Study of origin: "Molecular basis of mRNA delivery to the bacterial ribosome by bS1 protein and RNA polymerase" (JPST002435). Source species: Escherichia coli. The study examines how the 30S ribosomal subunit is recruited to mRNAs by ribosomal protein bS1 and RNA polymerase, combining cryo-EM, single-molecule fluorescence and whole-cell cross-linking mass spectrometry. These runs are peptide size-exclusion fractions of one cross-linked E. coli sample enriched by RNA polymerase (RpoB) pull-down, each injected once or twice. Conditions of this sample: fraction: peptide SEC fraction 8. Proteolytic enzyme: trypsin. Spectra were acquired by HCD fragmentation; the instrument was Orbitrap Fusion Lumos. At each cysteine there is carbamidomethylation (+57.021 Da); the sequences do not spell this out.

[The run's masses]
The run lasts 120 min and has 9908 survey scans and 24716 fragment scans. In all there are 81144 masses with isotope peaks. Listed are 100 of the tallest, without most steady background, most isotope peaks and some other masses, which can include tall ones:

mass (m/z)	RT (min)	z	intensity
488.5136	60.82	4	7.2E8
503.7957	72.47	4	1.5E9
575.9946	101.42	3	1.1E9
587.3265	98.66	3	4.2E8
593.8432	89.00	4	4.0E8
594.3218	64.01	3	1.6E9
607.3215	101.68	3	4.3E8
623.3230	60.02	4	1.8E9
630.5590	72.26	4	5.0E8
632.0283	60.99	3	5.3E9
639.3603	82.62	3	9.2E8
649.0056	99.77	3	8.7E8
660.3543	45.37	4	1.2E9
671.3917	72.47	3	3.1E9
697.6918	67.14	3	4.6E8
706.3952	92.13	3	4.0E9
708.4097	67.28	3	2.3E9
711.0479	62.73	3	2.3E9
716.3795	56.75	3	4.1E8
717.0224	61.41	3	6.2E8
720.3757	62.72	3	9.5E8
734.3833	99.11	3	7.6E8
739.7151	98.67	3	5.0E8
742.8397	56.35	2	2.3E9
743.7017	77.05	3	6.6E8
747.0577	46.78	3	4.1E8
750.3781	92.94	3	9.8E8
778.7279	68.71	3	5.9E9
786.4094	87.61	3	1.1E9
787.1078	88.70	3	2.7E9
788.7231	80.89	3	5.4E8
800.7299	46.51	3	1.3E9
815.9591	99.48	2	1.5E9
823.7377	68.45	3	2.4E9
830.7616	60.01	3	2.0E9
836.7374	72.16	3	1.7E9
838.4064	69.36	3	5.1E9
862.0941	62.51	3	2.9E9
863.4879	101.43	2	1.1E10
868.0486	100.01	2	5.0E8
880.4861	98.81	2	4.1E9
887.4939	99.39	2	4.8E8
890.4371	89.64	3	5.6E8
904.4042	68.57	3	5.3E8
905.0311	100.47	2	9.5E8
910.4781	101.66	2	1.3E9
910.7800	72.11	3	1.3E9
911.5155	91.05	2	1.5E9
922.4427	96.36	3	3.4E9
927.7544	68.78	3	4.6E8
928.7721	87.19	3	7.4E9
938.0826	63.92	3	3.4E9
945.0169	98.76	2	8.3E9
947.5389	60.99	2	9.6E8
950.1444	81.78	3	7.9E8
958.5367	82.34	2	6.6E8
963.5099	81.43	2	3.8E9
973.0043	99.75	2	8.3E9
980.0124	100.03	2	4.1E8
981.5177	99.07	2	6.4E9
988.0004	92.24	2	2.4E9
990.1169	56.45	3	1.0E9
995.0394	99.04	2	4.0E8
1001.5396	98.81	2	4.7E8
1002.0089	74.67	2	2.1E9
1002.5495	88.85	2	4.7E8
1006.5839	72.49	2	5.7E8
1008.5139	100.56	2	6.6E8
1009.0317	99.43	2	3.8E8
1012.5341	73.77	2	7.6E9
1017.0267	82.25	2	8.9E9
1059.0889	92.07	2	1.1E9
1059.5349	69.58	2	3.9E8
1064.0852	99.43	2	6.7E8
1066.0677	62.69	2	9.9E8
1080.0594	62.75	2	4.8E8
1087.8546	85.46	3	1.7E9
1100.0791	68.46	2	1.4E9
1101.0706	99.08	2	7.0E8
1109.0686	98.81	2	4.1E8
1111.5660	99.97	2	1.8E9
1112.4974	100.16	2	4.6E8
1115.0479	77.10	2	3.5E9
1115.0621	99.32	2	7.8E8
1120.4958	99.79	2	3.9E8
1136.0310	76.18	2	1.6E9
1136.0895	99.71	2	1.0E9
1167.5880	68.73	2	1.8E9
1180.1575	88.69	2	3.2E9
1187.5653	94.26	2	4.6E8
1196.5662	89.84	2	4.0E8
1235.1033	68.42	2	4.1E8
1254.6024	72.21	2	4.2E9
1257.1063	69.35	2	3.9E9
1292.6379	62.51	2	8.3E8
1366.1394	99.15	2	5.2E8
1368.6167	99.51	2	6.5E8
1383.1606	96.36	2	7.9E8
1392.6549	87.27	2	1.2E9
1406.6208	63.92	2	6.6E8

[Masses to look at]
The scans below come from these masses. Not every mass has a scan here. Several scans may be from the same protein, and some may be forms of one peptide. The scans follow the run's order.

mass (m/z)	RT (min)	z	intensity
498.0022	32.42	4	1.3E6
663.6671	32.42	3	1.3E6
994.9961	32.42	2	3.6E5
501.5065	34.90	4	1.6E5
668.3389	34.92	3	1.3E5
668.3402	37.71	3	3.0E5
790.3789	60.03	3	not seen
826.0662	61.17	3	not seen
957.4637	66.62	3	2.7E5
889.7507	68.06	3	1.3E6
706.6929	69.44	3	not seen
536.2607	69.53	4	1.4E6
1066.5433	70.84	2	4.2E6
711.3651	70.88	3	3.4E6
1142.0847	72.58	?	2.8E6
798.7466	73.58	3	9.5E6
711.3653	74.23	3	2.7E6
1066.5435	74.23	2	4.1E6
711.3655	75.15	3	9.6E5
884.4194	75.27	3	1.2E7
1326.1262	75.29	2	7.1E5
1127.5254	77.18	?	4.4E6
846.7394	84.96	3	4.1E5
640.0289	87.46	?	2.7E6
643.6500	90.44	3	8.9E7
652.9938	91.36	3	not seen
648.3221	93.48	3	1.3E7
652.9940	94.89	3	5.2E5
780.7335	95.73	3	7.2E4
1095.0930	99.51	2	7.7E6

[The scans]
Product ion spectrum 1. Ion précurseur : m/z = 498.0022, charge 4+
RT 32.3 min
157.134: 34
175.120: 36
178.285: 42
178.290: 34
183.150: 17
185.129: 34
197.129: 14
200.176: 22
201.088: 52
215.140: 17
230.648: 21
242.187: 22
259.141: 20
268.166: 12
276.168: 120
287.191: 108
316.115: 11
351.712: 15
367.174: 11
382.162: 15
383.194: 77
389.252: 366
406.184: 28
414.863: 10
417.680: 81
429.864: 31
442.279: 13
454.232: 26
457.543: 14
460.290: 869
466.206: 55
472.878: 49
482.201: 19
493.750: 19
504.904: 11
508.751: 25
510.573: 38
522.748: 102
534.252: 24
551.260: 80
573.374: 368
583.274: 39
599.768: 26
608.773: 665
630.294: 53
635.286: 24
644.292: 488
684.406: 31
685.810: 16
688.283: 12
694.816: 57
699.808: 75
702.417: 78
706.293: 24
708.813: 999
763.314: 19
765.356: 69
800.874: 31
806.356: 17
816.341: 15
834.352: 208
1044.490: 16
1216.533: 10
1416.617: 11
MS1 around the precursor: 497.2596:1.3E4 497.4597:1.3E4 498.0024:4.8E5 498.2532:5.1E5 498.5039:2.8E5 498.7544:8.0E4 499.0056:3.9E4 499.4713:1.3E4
Top candidate: AGTHDSHGAPLGDAEIALTR
Match probability: 99%
Peak labels:
157.134: internal IA-CO
175.120: y(1)
185.129: internal IA
197.129: internal LT-H2O
201.088: internal AE
215.140: internal LT
230.648: y(4)++
259.141: y(2)-NH3
268.166: internal PLG
276.168: y(2)
287.191: y(5)++
316.115: internal DAE
351.712: y(6)++
367.174: b(4)
382.162: b(8)++
383.194: internal PLGD
389.252: y(3)
406.184: b(13)+++
417.680: b(9)++
429.864: b(14)+++
442.279: y(4)-H2O
454.232: internal PLGDA
460.290: y(4)
466.206: b(10)++
472.878: b(15)+++
482.201: b(5)
493.750: precursor-NH3++++
510.573: b(16)+++
522.748: b(11)++
534.252: b(17)+++
551.260: b(12)++
573.374: y(5)
583.274: internal PLGDAE
599.768: b(13)-H2O++
608.773: b(13)++
635.286: b(14)-H2O++
644.292: b(14)++
684.406: y(6)-H2O
688.283: b(7)-H2O
699.808: b(15)-H2O++
702.417: y(6)
706.293: b(7)
708.813: b(15)++
763.314: b(8)
765.356: b(16)++
800.874: b(17)++
806.356: a(9)
816.341: b(9)-H2O
834.352: b(9)
1044.490: b(11)
1216.533: b(13)
1416.617: b(15)

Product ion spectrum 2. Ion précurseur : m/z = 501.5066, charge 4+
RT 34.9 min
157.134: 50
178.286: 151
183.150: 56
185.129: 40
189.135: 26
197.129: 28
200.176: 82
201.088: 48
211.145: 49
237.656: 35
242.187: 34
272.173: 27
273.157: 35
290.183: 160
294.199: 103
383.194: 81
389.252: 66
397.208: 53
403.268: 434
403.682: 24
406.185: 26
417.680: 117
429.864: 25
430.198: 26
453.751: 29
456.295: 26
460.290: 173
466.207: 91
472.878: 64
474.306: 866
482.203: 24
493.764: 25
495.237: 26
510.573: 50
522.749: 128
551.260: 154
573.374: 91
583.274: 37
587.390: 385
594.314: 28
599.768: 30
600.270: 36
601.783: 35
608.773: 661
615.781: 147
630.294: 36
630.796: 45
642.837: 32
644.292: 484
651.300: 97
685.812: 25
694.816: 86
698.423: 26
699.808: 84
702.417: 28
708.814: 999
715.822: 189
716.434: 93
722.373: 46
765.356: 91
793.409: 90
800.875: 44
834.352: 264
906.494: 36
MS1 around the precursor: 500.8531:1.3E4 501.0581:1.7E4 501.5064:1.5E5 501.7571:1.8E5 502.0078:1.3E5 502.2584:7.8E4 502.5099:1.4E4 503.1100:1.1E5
Compared with scan 1, the neutral mass is about 14.02 Da heavier. Recurring here: that scan's b(13)+++, b(14)++, b(14)+++, b(15)++, b(15)+++, b(16)++, b(16)+++ and b(17)++. Moved by the same mass, divided by the ion's charge: scan 1's y(1) to 189.135, y(2) to 290.183, y(3) to 403.268, y(4) to 474.306, y(4)++ to 237.656.
Top candidate: AGTHDSHGAPLGDAEIALTR[+14.0157]
Match probability: 90%
Peak labels:
157.134: internal IA-CO
183.150: internal PL-CO
185.129: internal IA
189.135: y(1)
201.088: internal AE
211.145: internal PL
237.656: y(4)++
272.173: y(2)-H2O
273.157: y(2)-NH3
290.183: y(2)
294.199: y(5)++
383.194: internal PLGD
403.268: y(3)
406.185: b(13)+++
417.680: b(9)++
429.864: b(14)+++
430.198: b(14)+++ 13C
456.295: y(4)-H2O
466.207: b(10)++
472.878: b(15)+++
474.306: y(4)
482.203: b(5)
510.573: b(16)+++
522.749: b(11)++
551.260: b(12)++
583.274: internal PLGDAE
587.390: y(5)
599.768: b(13)-H2O++
600.270: b(13)-H2O++ 13C
608.773: b(13)++
644.292: b(14)++
698.423: y(6)-H2O
699.808: b(15)-H2O++
708.814: b(15)++
716.434: y(6)
765.356: b(16)++
800.875: b(17)++
834.352: b(9)

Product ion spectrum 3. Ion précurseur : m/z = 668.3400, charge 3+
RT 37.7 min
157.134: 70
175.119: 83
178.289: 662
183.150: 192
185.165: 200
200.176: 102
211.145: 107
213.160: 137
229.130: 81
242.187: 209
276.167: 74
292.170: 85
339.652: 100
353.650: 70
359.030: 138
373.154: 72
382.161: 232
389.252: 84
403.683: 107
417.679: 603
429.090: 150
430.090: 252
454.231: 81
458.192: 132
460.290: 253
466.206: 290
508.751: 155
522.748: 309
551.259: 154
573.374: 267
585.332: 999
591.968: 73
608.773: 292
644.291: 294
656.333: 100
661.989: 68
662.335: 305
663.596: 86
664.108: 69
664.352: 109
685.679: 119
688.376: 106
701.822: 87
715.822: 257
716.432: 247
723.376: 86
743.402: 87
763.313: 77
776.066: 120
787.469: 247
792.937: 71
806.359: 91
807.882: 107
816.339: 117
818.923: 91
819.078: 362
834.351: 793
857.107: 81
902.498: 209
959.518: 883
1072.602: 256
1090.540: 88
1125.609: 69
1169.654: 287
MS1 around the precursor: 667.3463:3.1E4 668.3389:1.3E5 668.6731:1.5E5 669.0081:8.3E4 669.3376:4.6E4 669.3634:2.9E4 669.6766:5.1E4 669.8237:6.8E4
The same neutral mass as scan 2, in a different charge state, but 3 min later. A modification may sit on another residue here, which would move the fragments between the two sites. Recurring here: that scan's b(9), b(9)++, b(10)++, b(11)++, b(12)++, b(13)++, b(14)++ and y(6).
Top candidate: AGTHDSHGAPLGDAE[+14.0157]IALTR
Match probability: 90%
Peak labels:
175.119: y(1)
183.150: internal PL-CO
211.145: internal PL
276.167: y(2)
353.650: b(7)++
373.154: b(8)-H2O++
382.161: b(8)++
389.252: y(3)
417.679: b(9)++
454.231: internal PLGDA
460.290: y(4)
466.206: b(10)++
522.748: b(11)++
551.259: b(12)++
573.374: y(5)
585.332: y(11)++
591.968: y(17)+++
608.773: b(13)++
644.291: b(14)++
662.335: precursor-H2O+++
715.822: b(15)++
716.432: y(6)
763.313: b(8)
787.469: y(7)
806.359: a(9)
807.882: b(17)++
816.339: b(9)-H2O
818.923: y(16)++
834.351: b(9)
902.498: y(8)
959.518: y(9)
1072.602: y(10)
1169.654: y(11)

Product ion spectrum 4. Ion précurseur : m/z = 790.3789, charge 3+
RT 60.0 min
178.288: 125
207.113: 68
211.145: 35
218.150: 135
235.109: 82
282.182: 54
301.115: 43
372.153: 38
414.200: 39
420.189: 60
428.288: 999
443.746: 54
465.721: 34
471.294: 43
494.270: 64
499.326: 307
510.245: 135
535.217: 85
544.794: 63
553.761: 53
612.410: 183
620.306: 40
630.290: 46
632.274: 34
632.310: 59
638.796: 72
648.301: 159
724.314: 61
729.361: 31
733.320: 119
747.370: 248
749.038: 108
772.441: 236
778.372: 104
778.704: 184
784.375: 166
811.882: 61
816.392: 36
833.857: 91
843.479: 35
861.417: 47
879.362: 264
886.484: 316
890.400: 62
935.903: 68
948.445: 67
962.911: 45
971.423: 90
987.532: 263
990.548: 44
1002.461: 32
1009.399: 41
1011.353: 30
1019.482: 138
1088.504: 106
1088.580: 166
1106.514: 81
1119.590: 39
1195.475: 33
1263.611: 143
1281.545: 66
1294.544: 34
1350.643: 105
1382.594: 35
Top candidate: GGEHADNNVDIQEFMIQPVGAK
Match probability: 80%
Peak labels:
218.150: y(2)
471.294: y(5)
784.375: precursor-H2O+++
843.479: y(8)
990.548: y(9)
1009.399: b(10)
1119.590: y(10)

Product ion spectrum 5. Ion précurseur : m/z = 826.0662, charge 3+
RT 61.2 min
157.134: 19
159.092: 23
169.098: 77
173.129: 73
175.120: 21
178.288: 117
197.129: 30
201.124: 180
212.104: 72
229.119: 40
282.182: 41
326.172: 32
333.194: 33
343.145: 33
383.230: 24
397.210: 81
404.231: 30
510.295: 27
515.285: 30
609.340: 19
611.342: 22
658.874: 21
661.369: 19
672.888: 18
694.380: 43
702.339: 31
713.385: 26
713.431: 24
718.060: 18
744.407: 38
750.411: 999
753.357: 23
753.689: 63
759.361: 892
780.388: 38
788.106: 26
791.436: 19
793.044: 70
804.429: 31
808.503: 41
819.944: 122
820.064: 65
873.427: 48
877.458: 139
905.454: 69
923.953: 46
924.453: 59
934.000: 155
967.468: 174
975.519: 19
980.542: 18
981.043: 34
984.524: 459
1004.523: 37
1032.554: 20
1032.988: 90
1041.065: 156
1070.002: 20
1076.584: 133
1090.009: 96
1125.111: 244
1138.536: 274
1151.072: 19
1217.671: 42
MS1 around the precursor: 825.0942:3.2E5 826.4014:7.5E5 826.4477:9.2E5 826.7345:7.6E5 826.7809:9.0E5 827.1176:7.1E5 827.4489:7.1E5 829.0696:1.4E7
Top candidate: VTPNMSTWRPCDQVE[+14.0157]SAVAWK
Match probability: 85%
Peak labels:
159.092: immonium W
173.129: a(2)
201.124: b(2)
333.194: y(2)
343.145: internal PNM
404.231: y(3)
661.369: y(6)
702.339: y(12)++
759.361: y(19)+++
780.388: y(13)++
793.044: y(20)+++
804.429: y(7)
820.064: precursor-H2O+++
873.427: y(14)++
923.953: y(15)++
924.453: y(15)++ 13C
967.468: y(16)++
1032.988: y(17)++
1090.009: y(18)++
1138.536: y(19)++

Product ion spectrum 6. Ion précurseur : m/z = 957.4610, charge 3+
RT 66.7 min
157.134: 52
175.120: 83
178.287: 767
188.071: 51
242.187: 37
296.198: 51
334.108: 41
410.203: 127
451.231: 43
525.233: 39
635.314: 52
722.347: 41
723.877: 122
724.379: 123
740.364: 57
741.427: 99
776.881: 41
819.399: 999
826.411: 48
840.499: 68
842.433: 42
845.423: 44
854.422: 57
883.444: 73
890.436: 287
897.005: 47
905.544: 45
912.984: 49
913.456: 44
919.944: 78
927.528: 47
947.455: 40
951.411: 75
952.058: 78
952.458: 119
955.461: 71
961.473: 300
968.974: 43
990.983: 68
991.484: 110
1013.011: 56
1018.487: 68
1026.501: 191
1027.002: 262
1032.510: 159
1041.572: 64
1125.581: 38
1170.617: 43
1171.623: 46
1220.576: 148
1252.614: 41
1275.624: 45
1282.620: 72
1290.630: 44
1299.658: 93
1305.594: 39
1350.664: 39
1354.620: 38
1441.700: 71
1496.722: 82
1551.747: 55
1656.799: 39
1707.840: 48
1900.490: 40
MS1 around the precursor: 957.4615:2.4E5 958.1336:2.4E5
Top candidate: GNPTVEAEVHLE[+14.0157]GGFVGMAAAPSGASTGSR
Match probability: 15%
Alternative assignments: GNPTVE[+14.0157]AEVHLEGGFVGMAAAPSGASTGSR [15%]; GNPTVEAE[+14.0157]VHLEGGFVGMAAAPSGASTGSR [10%]
Too few site-determining ions to place the modification firmly.
Peak labels, taking the likeliest candidate:
175.120: y(1)
410.203: y(9)++
451.231: b(5)-H2O
635.314: y(7)
722.347: y(8)
819.399: y(9)
845.423: b(17)-H2O++
854.422: b(17)++
890.436: y(10)
919.944: b(18)++
955.461: b(19)++
961.473: y(11)
990.983: b(20)++
991.484: b(20)++ 13C
1026.501: b(21)++
1027.002: b(21)++ 13C
1032.510: y(12)
1220.576: y(14)
1290.630: b(12)
1551.747: b(15)
1707.840: b(17)

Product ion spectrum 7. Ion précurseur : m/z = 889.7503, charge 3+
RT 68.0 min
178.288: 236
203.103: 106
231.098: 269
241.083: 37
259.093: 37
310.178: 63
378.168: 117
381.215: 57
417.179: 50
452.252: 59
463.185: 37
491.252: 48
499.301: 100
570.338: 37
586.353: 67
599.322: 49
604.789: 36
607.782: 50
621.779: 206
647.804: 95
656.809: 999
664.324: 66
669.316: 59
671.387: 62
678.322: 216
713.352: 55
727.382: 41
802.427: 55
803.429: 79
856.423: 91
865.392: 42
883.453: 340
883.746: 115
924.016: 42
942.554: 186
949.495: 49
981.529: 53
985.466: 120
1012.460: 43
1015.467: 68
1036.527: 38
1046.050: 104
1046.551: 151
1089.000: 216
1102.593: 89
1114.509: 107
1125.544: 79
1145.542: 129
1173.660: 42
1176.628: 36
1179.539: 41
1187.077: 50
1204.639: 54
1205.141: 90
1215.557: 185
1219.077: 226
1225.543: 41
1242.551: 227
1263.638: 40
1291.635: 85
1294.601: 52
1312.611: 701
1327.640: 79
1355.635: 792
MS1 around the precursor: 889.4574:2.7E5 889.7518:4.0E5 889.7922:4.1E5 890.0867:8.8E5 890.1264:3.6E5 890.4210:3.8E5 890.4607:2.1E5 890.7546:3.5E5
Top candidate: TEFLFM[+15.9949]DRDALPTEEEQFAAYK
Match probability: 99%
Peak labels:
203.103: a(2)
231.098: b(2)
241.083: internal EE-H2O
259.093: internal EE
310.178: y(2)
378.168: b(3)
381.215: y(3)
452.252: y(4)
491.252: b(4)
599.322: y(5)
621.779: b(10)++
647.804: y(11)-H2O++
656.809: y(11)++
669.316: b(11)-H2O++
678.322: b(11)++
713.352: y(12)++
727.382: y(6)
856.423: y(7)
883.746: precursor-H2O+++
985.466: y(8)
1015.467: y(17)++
1089.000: y(18)++
1114.509: y(9)
1145.542: y(19)++
1179.539: b(20)++
1187.077: y(20)-CH4SO++
1215.557: y(10)
1219.077: y(20)++
1242.551: b(10)
1291.635: b(11)-CH4SO
1294.601: y(11)-H2O
1312.611: y(11)
1327.640: a(11)
1355.635: b(11)

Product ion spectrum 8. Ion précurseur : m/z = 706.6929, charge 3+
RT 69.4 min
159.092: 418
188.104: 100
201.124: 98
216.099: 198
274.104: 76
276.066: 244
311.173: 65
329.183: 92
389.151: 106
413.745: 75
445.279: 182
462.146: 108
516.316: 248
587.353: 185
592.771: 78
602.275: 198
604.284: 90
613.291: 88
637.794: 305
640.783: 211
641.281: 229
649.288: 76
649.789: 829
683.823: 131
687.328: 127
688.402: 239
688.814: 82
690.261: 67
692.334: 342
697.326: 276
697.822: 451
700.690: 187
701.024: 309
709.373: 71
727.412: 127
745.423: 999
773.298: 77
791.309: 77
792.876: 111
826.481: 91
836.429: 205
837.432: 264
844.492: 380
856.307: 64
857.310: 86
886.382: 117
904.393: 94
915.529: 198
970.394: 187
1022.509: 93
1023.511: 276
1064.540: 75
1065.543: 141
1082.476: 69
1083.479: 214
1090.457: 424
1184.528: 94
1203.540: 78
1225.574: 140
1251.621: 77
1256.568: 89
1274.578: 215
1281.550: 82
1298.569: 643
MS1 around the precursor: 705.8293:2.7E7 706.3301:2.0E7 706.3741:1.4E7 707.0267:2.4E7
Top candidate: SGETEDATIADLAVGTAAGQIK
Match probability: 99%
Peak labels:
274.104: b(3)
329.183: internal AVGT
413.745: y(9)-H2O++
445.279: y(4)
516.316: y(5)
587.353: y(6)
688.402: y(7)
690.261: b(7)
700.690: precursor-H2O+++
701.024: precursor-NH3+++
727.412: y(8)-H2O
745.423: y(8)
773.298: b(8)-H2O
791.309: b(8)
826.481: y(9)-H2O
844.492: y(9)
886.382: b(9)-H2O
904.393: b(9)
915.529: y(10)
1090.457: b(11)
1203.540: b(12)
1256.568: b(13)-H2O
1274.578: b(13)

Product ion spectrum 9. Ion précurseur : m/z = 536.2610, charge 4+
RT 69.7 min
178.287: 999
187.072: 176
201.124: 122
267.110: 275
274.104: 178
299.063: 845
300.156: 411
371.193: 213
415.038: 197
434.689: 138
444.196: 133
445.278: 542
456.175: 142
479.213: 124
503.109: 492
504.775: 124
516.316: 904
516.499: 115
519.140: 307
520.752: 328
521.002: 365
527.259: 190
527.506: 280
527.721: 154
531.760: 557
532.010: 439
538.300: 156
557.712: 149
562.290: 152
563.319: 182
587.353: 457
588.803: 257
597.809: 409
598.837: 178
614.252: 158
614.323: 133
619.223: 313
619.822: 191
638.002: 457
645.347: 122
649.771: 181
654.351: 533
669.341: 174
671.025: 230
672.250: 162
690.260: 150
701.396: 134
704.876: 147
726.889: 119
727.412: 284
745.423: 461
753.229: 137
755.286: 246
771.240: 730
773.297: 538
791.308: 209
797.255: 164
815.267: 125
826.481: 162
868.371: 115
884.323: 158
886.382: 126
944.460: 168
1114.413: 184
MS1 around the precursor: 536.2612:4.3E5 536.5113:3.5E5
Top candidate: SGETEDATIADLAVGTAAGQIK, carrying an aluminium ion in place of three protons (+23.958 Da) at an undetermined site
Match probability: 40%
Peak labels:
274.104: b(3)
445.278: y(4)
516.316: y(5)
531.760: precursor-H2O++++
532.010: precursor-H2O++++ 13C
587.353: y(6)
619.223: b(6)
619.822: y(13)++
672.250: b(7)-H2O
690.260: b(7)
726.889: y(15)++
727.412: y(8)-H2O
745.423: y(8)
773.297: b(8)-H2O
791.308: b(8)
826.481: y(9)-H2O
886.382: b(9)-H2O
1114.413: b(11)

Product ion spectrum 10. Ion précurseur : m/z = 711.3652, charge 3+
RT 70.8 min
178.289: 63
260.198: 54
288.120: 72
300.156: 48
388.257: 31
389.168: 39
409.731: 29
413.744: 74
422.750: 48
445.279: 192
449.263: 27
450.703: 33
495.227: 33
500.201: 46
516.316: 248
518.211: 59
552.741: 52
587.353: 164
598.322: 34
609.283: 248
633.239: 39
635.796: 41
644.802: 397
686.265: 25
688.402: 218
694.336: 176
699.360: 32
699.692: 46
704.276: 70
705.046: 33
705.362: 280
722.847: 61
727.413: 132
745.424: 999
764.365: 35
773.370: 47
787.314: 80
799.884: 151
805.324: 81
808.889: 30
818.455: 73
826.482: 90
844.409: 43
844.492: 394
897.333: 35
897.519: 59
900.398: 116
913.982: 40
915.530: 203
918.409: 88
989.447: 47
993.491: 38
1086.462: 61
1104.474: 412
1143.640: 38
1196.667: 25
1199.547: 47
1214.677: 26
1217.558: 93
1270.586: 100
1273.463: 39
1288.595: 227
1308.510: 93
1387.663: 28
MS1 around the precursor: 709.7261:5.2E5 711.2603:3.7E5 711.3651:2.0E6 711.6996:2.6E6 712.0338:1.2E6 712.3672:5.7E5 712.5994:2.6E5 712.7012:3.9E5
Against scan 8, this peptide measures about 14.02 Da heavier. Shared peaks include that scan's y(4), y(5), y(6), y(7), y(8), y(9) and y(10). Shifted by that mass: that scan's b(3) to 288.120, b(7) to 704.276, b(8) to 805.324, b(9) to 918.409, b(11) to 1104.474.
Top candidate: SGE[+14.0157]TEDATIADLAVGTAAGQIK
Match probability: 85%
Peak labels:
260.198: y(2)
288.120: b(3)
300.156: internal IAD
388.257: y(3)
389.168: b(4)
413.744: y(9)-H2O++
422.750: y(9)++
445.279: y(4)
449.263: y(10)-H2O++
500.201: b(5)-H2O
516.316: y(5)
518.211: b(5)
587.353: y(6)
633.239: b(6)
686.265: b(7)-H2O
688.402: y(7)
704.276: b(7)
705.362: precursor-H2O+++
727.413: y(8)-H2O
745.424: y(8)
787.314: b(8)-H2O
805.324: b(8)
826.482: y(9)-H2O
844.492: y(9)
897.519: y(10)-H2O
900.398: b(9)-H2O
913.982: y(19)-H2O++
915.530: y(10)
918.409: b(9)
989.447: b(10)
1086.462: b(11)-H2O
1104.474: b(11)
1143.640: y(12)
1196.667: y(13)-H2O
1199.547: b(12)-H2O
1214.677: y(13)
1217.558: b(12)
1270.586: b(13)-H2O
1288.595: b(13)
1387.663: b(14)

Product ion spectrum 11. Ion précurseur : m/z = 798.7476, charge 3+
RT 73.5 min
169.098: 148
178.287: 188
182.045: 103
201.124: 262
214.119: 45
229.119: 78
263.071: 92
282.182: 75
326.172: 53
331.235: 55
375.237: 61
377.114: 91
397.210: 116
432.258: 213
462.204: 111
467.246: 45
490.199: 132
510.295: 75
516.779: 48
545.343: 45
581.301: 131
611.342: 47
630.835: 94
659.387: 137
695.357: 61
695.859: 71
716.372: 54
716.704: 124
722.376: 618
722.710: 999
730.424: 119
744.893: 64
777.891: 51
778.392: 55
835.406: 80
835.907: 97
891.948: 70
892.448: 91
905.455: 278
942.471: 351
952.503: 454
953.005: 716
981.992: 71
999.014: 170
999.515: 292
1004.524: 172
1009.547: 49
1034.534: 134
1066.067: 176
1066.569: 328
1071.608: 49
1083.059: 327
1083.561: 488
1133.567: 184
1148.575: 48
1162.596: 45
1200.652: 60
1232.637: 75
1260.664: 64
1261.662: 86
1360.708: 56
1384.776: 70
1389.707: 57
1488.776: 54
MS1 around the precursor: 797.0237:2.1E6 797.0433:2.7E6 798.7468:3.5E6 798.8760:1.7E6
Top candidate: none found

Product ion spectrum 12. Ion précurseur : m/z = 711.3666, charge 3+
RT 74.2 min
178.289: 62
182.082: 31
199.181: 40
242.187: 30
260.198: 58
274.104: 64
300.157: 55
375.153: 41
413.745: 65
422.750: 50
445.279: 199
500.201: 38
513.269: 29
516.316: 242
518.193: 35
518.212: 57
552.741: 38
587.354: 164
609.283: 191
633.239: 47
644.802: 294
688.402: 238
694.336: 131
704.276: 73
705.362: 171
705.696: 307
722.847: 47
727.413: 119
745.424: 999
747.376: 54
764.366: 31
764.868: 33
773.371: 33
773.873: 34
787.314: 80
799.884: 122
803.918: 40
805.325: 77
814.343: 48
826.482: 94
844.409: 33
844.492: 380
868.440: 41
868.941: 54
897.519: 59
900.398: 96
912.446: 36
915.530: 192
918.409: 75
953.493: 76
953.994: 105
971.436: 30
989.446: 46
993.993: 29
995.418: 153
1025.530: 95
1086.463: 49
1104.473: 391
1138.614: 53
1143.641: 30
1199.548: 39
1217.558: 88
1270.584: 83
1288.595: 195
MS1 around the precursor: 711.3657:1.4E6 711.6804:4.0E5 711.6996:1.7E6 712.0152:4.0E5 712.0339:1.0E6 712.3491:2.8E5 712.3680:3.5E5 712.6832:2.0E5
The same precursor as scan 10, but 3 min later. A modification may sit on another residue here, which would move the fragments between the two sites. Recurring here: that scan's y(5), y(6), y(7), y(8), y(9), y(9)++, y(10) and y(12).
Top candidate: SGETE[+14.0157]DATIADLAVGTAAGQIK
Match probability: 90%
Peak labels:
242.187: y(2)-H2O
260.198: y(2)
274.104: b(3)
300.157: internal IAD
375.153: b(4)
413.745: y(9)-H2O++
422.750: y(9)++
445.279: y(4)
500.201: b(5)-H2O
516.316: y(5)
518.212: b(5)
587.354: y(6)
633.239: b(6)
688.402: y(7)
704.276: b(7)
705.362: precursor-H2O+++
705.696: precursor-NH3+++
727.413: y(8)-H2O
745.424: y(8)
787.314: b(8)-H2O
805.325: b(8)
826.482: y(9)-H2O
844.492: y(9)
897.519: y(10)-H2O
900.398: b(9)-H2O
915.530: y(10)
918.409: b(9)
971.436: b(10)-H2O
989.446: b(10)
1086.463: b(11)-H2O
1104.473: b(11)
1143.641: y(12)
1199.548: b(12)-H2O
1217.558: b(12)
1270.584: b(13)-H2O
1288.595: b(13)

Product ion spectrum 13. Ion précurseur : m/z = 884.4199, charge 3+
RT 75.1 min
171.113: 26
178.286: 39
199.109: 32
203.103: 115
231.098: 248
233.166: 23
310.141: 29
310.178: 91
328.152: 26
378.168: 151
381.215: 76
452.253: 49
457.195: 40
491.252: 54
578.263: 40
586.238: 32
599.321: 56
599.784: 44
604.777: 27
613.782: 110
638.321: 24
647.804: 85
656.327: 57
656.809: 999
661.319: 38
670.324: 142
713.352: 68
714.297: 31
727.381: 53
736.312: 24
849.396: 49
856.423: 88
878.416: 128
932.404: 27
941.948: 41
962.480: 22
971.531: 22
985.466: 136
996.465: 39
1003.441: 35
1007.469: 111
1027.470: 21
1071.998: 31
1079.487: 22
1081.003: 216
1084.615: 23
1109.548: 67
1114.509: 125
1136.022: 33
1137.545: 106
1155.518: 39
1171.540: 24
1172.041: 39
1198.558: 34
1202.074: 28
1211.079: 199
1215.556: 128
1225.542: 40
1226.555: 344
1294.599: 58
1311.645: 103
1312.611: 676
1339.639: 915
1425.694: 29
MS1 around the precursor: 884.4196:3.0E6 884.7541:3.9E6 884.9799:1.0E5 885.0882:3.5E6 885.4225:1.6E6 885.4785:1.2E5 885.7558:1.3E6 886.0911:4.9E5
Against scan 7, this peptide measures about 15.99 Da lighter. Shared peaks include that scan's y(6), y(7), y(8), y(9), y(10), y(11), y(11)++ and y(12)++. Moved by the same mass, divided by the ion's charge: scan 7's b(10) to 1226.555, b(10)++ to 613.782, b(11) to 1339.639, b(11)++ to 670.324, b(20)++ to 1171.540.
Top candidate: TEFLFMDRDALPTEEEQFAAYK
Match probability: 99%
Peak labels:
171.113: internal PT-CO
199.109: internal PT
203.103: a(2)
231.098: b(2)
310.141: internal PTE-H2O
310.178: y(2)
328.152: internal PTE
378.168: b(3)
381.215: y(3)
452.253: y(4)
457.195: internal PTEE
491.252: b(4)
578.263: b(9)++
586.238: internal PTEEE
599.321: y(5)
604.777: b(10)-H2O++
613.782: b(10)++
638.321: b(5)
647.804: y(11)-H2O++
656.809: y(11)++
661.319: b(11)-H2O++
670.324: b(11)++
713.352: y(12)++
714.297: internal PTEEEQ
727.381: y(6)
856.423: y(7)
878.416: precursor-H2O+++
941.948: y(16)++
985.466: y(8)
1007.469: y(17)++
1071.998: y(18)-H2O++
1081.003: y(18)++
1114.509: y(9)
1136.022: b(19)++
1137.545: y(19)++
1155.518: b(9)
1171.540: b(20)++
1172.041: b(20)++ 13C
1198.558: a(10)
1202.074: y(20)-H2O++
1211.079: y(20)++
1215.556: y(10)
1226.555: b(10)
1294.599: y(11)-H2O
1311.645: a(11)
1312.611: y(11)
1339.639: b(11)
1425.694: y(12)

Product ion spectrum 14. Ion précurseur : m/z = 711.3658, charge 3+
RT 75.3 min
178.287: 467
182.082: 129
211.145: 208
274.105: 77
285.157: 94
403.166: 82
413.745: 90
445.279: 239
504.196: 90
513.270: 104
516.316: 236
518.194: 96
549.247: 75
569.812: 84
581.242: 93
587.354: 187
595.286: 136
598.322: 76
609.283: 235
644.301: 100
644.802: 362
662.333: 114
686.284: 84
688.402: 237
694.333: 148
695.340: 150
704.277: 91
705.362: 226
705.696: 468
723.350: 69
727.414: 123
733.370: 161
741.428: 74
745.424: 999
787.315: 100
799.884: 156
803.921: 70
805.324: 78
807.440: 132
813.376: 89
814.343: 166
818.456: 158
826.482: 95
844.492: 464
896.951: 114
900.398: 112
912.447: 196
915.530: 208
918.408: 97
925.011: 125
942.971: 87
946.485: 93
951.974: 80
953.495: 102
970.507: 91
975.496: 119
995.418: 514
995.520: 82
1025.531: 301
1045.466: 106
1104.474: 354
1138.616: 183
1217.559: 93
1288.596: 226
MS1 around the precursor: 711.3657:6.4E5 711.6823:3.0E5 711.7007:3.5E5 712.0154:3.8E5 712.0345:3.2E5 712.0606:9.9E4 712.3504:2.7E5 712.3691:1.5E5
Top candidate: no reliable match

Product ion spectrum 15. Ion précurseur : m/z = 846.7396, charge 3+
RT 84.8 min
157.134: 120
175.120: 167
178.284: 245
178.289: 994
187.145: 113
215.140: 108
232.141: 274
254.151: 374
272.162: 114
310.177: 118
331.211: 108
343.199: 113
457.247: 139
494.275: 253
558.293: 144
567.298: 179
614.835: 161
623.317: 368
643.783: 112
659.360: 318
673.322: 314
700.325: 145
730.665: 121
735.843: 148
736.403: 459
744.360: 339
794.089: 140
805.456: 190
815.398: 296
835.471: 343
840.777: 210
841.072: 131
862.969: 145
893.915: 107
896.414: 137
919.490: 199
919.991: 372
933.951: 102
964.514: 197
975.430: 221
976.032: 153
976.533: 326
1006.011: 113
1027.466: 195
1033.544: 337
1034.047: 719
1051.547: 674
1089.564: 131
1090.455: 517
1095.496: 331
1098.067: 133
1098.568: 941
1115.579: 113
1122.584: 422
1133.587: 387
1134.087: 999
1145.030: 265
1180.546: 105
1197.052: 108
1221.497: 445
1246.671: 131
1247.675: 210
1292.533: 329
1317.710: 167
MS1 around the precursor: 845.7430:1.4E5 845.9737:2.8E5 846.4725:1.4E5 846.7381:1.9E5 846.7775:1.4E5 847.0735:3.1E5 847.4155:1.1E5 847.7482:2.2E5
Top candidate: AAGYE[+14.0157]LGKDITLAMDCAASEFYK
Match probability: 25%
Alternative assignments: AAGYELGKD[+14.0157]ITLAMDCAASEFYK [10%]
Too few site-determining ions to place the modification firmly.
Peak labels, taking the likeliest candidate:
310.177: y(2)
457.247: y(3)
558.293: b(11)-H2O++
567.298: b(11)++
614.835: b(12)-H2O++
659.360: b(13)++
673.322: y(5)
744.360: y(6)
815.398: y(7)
975.430: y(8)
1090.455: y(9)
1115.579: b(11)-H2O
1133.587: b(11)
1221.497: y(10)
1246.671: b(12)
1292.533: y(11)
1317.710: b(13)

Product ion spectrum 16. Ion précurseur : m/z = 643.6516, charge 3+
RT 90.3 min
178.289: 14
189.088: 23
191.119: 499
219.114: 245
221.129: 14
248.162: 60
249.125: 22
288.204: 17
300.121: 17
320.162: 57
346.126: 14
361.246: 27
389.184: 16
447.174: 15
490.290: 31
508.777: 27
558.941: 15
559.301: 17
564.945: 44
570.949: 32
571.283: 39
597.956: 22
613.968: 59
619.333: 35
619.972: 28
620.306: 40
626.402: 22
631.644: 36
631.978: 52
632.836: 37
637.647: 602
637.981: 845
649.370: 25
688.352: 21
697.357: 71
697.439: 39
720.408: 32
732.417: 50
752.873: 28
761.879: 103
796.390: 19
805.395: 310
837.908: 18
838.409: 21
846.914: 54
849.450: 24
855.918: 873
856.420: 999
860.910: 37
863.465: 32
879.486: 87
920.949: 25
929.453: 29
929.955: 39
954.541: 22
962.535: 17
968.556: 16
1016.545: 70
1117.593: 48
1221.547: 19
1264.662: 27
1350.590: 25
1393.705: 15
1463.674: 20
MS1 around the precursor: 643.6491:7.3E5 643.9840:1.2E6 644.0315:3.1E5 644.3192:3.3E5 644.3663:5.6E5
Top candidate: AFTSEEFTHFLEELTK
Match probability: 99%
Peak labels:
189.088: internal TS
191.119: a(2)
219.114: b(2)
221.129: internal FT-CO
248.162: y(2)
249.125: internal FT
320.162: b(3)
346.126: internal SEE
361.246: y(3)
389.184: b(4)-H2O
447.174: internal TSEE
490.290: y(4)
508.777: y(8)++
559.301: y(9)++
570.949: y(14)+++
571.283: y(14)+++ 13C
619.333: y(5)
619.972: y(15)+++
620.306: y(15)+++ 13C
632.836: y(10)++
637.647: precursor-H2O+++
637.981: precursor-NH3+++
688.352: y(11)-H2O++
697.357: y(11)++
732.417: y(6)
752.873: y(12)-H2O++
761.879: y(12)++
796.390: y(13)-H2O++
805.395: y(13)++
846.914: y(14)-H2O++
855.918: y(14)++
856.420: y(14)++ 13C
879.486: y(7)
920.949: y(15)-NH3++
929.453: y(15)++
929.955: y(15)++ 13C
1016.545: y(8)
1117.593: y(9)
1264.662: y(10)
1393.705: y(11)

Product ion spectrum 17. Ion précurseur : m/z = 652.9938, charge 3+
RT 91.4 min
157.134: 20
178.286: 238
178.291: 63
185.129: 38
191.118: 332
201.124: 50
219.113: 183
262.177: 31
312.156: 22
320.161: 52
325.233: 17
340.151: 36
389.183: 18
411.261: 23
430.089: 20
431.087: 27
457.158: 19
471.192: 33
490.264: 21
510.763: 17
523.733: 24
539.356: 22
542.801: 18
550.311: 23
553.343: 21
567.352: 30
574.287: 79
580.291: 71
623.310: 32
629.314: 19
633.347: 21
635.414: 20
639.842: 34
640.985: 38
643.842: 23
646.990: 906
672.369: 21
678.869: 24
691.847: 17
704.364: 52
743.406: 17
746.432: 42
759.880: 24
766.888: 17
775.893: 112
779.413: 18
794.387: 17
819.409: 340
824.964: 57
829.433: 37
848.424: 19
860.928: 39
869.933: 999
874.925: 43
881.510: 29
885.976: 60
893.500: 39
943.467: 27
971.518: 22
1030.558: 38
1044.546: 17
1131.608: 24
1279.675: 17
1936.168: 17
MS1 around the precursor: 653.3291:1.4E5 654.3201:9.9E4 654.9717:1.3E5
Top candidate: AFTSE[+14.0157]EFTHFLE[+14.0157]ELTK
Match probability: 35%
Alternative assignments: AFTSE[+14.0157]EFTHFLEE[+14.0157]LTK [35%]; AFTSE[+14.0157]EFTHFLEELTK[+14.0157] [10%]
Too few site-determining ions to place the modification firmly.
Peak labels, taking the likeliest candidate:
191.118: a(2)
219.113: b(2)
320.161: b(3)
389.183: b(4)-H2O
523.733: b(9)-H2O++
580.291: y(14)+++
629.314: y(15)+++
633.347: y(5)
639.842: y(10)++
646.990: precursor-H2O+++
704.364: y(11)++
746.432: y(6)
766.888: y(12)-H2O++
775.893: y(12)++
819.409: y(13)++
860.928: y(14)-H2O++
869.933: y(14)++
893.500: y(7)
943.467: y(15)++
1030.558: y(8)
1131.608: y(9)

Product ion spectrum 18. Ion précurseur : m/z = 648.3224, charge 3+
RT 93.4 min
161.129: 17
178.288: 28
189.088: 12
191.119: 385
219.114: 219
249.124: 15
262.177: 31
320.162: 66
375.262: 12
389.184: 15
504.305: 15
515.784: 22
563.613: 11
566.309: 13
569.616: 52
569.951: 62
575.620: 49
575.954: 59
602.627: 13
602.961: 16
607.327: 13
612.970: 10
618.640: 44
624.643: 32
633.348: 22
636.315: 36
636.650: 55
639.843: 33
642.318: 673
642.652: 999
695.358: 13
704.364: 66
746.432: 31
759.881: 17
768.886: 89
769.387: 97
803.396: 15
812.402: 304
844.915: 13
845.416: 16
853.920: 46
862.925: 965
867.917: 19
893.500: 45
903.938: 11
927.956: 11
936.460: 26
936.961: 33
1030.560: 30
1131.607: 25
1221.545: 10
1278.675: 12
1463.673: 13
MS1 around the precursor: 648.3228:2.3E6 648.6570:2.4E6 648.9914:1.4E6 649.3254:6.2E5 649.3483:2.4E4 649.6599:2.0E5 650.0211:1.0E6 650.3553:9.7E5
Top candidate: unknown

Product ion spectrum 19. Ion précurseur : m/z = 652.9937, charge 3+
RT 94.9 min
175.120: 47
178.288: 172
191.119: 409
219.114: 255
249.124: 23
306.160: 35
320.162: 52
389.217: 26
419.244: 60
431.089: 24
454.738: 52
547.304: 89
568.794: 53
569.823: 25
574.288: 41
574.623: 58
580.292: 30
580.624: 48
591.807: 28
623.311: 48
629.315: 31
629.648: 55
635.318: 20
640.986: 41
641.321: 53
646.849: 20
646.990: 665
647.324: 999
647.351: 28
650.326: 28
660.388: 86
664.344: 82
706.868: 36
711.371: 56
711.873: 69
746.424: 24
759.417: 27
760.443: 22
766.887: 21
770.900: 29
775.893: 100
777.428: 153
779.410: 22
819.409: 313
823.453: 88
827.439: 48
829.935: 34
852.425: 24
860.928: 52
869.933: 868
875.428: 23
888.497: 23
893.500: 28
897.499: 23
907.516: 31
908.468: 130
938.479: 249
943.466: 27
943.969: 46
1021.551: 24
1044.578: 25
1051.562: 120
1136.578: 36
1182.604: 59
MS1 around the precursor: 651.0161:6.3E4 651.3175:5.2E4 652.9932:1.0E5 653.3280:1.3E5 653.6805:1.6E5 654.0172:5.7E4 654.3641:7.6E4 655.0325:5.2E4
Relative to scan 16, the neutral mass is about 28.03 Da heavier. The peaks in common include that scan's b(2) and b(3). Shifted by that mass, divided by the ion's charge: scan 16's y(6) to 760.443, y(7) to 907.516, y(8) to 1044.578, y(10)++ to 646.849, y(11)++ to 711.371.
Top candidate: AFTSEEFTHFLE[+14.0157]E[+14.0157]LTK
Match probability: 80%
Peak labels:
191.119: a(2)
219.114: b(2)
249.124: internal FT
320.162: b(3)
580.292: y(14)+++
580.624: y(14)+++ 13C
629.315: y(15)+++
629.648: y(15)+++ 13C
646.849: y(10)++
646.990: precursor-H2O+++
647.324: precursor-H2O+++ 13C
647.351: y(10)++ 13C
711.371: y(11)++
711.873: y(11)++ 13C
760.443: y(6)
766.887: y(12)-H2O++
775.893: y(12)++
819.409: y(13)++
860.928: y(14)-H2O++
869.933: y(14)++
907.516: y(7)
943.466: y(15)++
943.969: y(15)++ 13C
1044.578: y(8)

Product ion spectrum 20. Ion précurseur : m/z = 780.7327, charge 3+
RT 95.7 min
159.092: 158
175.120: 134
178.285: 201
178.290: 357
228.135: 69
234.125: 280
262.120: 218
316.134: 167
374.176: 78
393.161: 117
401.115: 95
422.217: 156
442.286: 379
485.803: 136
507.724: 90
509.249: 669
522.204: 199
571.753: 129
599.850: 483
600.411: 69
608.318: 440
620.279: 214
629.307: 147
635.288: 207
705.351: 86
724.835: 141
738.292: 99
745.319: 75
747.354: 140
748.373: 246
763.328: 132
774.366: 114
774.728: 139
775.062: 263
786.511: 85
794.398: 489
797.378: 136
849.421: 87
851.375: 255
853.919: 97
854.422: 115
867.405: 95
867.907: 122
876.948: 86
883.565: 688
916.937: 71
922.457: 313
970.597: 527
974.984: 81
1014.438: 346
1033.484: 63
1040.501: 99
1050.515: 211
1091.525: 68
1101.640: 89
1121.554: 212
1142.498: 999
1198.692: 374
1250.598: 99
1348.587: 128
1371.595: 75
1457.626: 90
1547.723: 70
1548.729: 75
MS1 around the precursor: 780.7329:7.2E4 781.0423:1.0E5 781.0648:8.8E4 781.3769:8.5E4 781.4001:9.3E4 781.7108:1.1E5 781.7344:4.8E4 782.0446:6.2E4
Top candidate: GN[-17.0265]DMISHLYQPMSPSVLNLIK
Match probability: 70%
Peak labels:
228.135: internal LN
316.134: internal PMS
401.115: b(4)
442.286: y(8)++
485.803: y(9)++
507.724: b(9)++
571.753: b(10)++
599.850: y(11)++
600.411: y(5)
620.279: b(11)++
738.292: b(7)
774.728: precursor-H2O+++
775.062: precursor-NH3+++
786.511: y(7)
851.375: b(8)
883.565: y(8)
970.597: y(9)
1014.438: b(9)
1101.640: y(10)
1142.498: b(10)
1198.692: y(11)
1457.626: b(13)

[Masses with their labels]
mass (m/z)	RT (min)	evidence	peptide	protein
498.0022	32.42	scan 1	AGTHDSHGAPLGDAEIALTR	tktA
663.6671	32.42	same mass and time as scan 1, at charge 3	AGTHDSHGAPLGDAEIALTR	tktA
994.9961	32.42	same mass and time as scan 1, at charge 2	AGTHDSHGAPLGDAEIALTR	tktA
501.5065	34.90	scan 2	AGTHDSHGAPLGDAEIALTR[+14.0157]	tktA
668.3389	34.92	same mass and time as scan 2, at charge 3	AGTHDSHGAPLGDAEIALTR[+14.0157]	tktA
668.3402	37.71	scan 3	AGTHDSHGAPLGDAE[+14.0157]IALTR	tktA
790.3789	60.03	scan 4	GGEHADNNVDIQEFMIQPVGAK (uncertain)	eno, if the peptide is right
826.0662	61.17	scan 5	VTPNMSTWRPCDQVE[+14.0157]SAVAWK	tktA
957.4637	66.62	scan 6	GNPTVEAEVHLE[+14.0157]GGFVGMAAAPSGASTGSR (only a guess)	eno, if the peptide is right
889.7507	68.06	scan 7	TEFLFM[+15.9949]DRDALPTEEEQFAAYK	ptsI
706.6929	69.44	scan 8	SGETEDATIADLAVGTAAGQIK	eno
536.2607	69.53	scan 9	SGETEDATIADLAVGTAAGQIK, carrying an aluminium ion in place of three protons (+23.958 Da) at an undetermined site (only a guess)	eno, if the peptide is right
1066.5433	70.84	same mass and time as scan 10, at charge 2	SGE[+14.0157]TEDATIADLAVGTAAGQIK	eno
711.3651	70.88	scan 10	SGE[+14.0157]TEDATIADLAVGTAAGQIK	eno
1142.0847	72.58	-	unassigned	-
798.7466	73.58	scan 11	unassigned	-
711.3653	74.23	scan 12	SGETE[+14.0157]DATIADLAVGTAAGQIK	eno
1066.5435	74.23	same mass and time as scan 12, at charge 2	SGETE[+14.0157]DATIADLAVGTAAGQIK	eno
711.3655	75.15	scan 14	unassigned	-
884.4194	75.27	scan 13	TEFLFMDRDALPTEEEQFAAYK	ptsI
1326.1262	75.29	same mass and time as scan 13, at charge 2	TEFLFMDRDALPTEEEQFAAYK	ptsI
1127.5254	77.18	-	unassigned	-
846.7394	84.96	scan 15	AAGYE[+14.0157]LGKDITLAMDCAASEFYK (only a guess)	eno, if the peptide is right
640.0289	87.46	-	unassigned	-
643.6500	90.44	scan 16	AFTSEEFTHFLEELTK	eno
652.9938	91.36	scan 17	AFTSE[+14.0157]EFTHFLE[+14.0157]ELTK (site uncertain)	eno
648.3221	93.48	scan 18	unassigned	-
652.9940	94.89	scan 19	AFTSEEFTHFLE[+14.0157]E[+14.0157]LTK (uncertain)	eno, if the peptide is right
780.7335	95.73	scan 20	GN[-17.0265]DMISHLYQPMSPSVLNLIK (uncertain)	ptsI, if the peptide is right
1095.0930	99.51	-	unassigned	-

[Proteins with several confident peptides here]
- Scans 1, 2, 3 and 5: 2 peptides of Transketolase 1 (tktA, P27302). These scans cover residues 255-274 and 484-504 of its 663 residues.
- Scans 8, 10, 12, 16 and 17: 2 peptides of Enolase (eno, P0A6Q1). These scans cover residues 267-282 and 372-393 of its 432 residues. Scans 4, 6, 9, 15 and 19 may belong here too.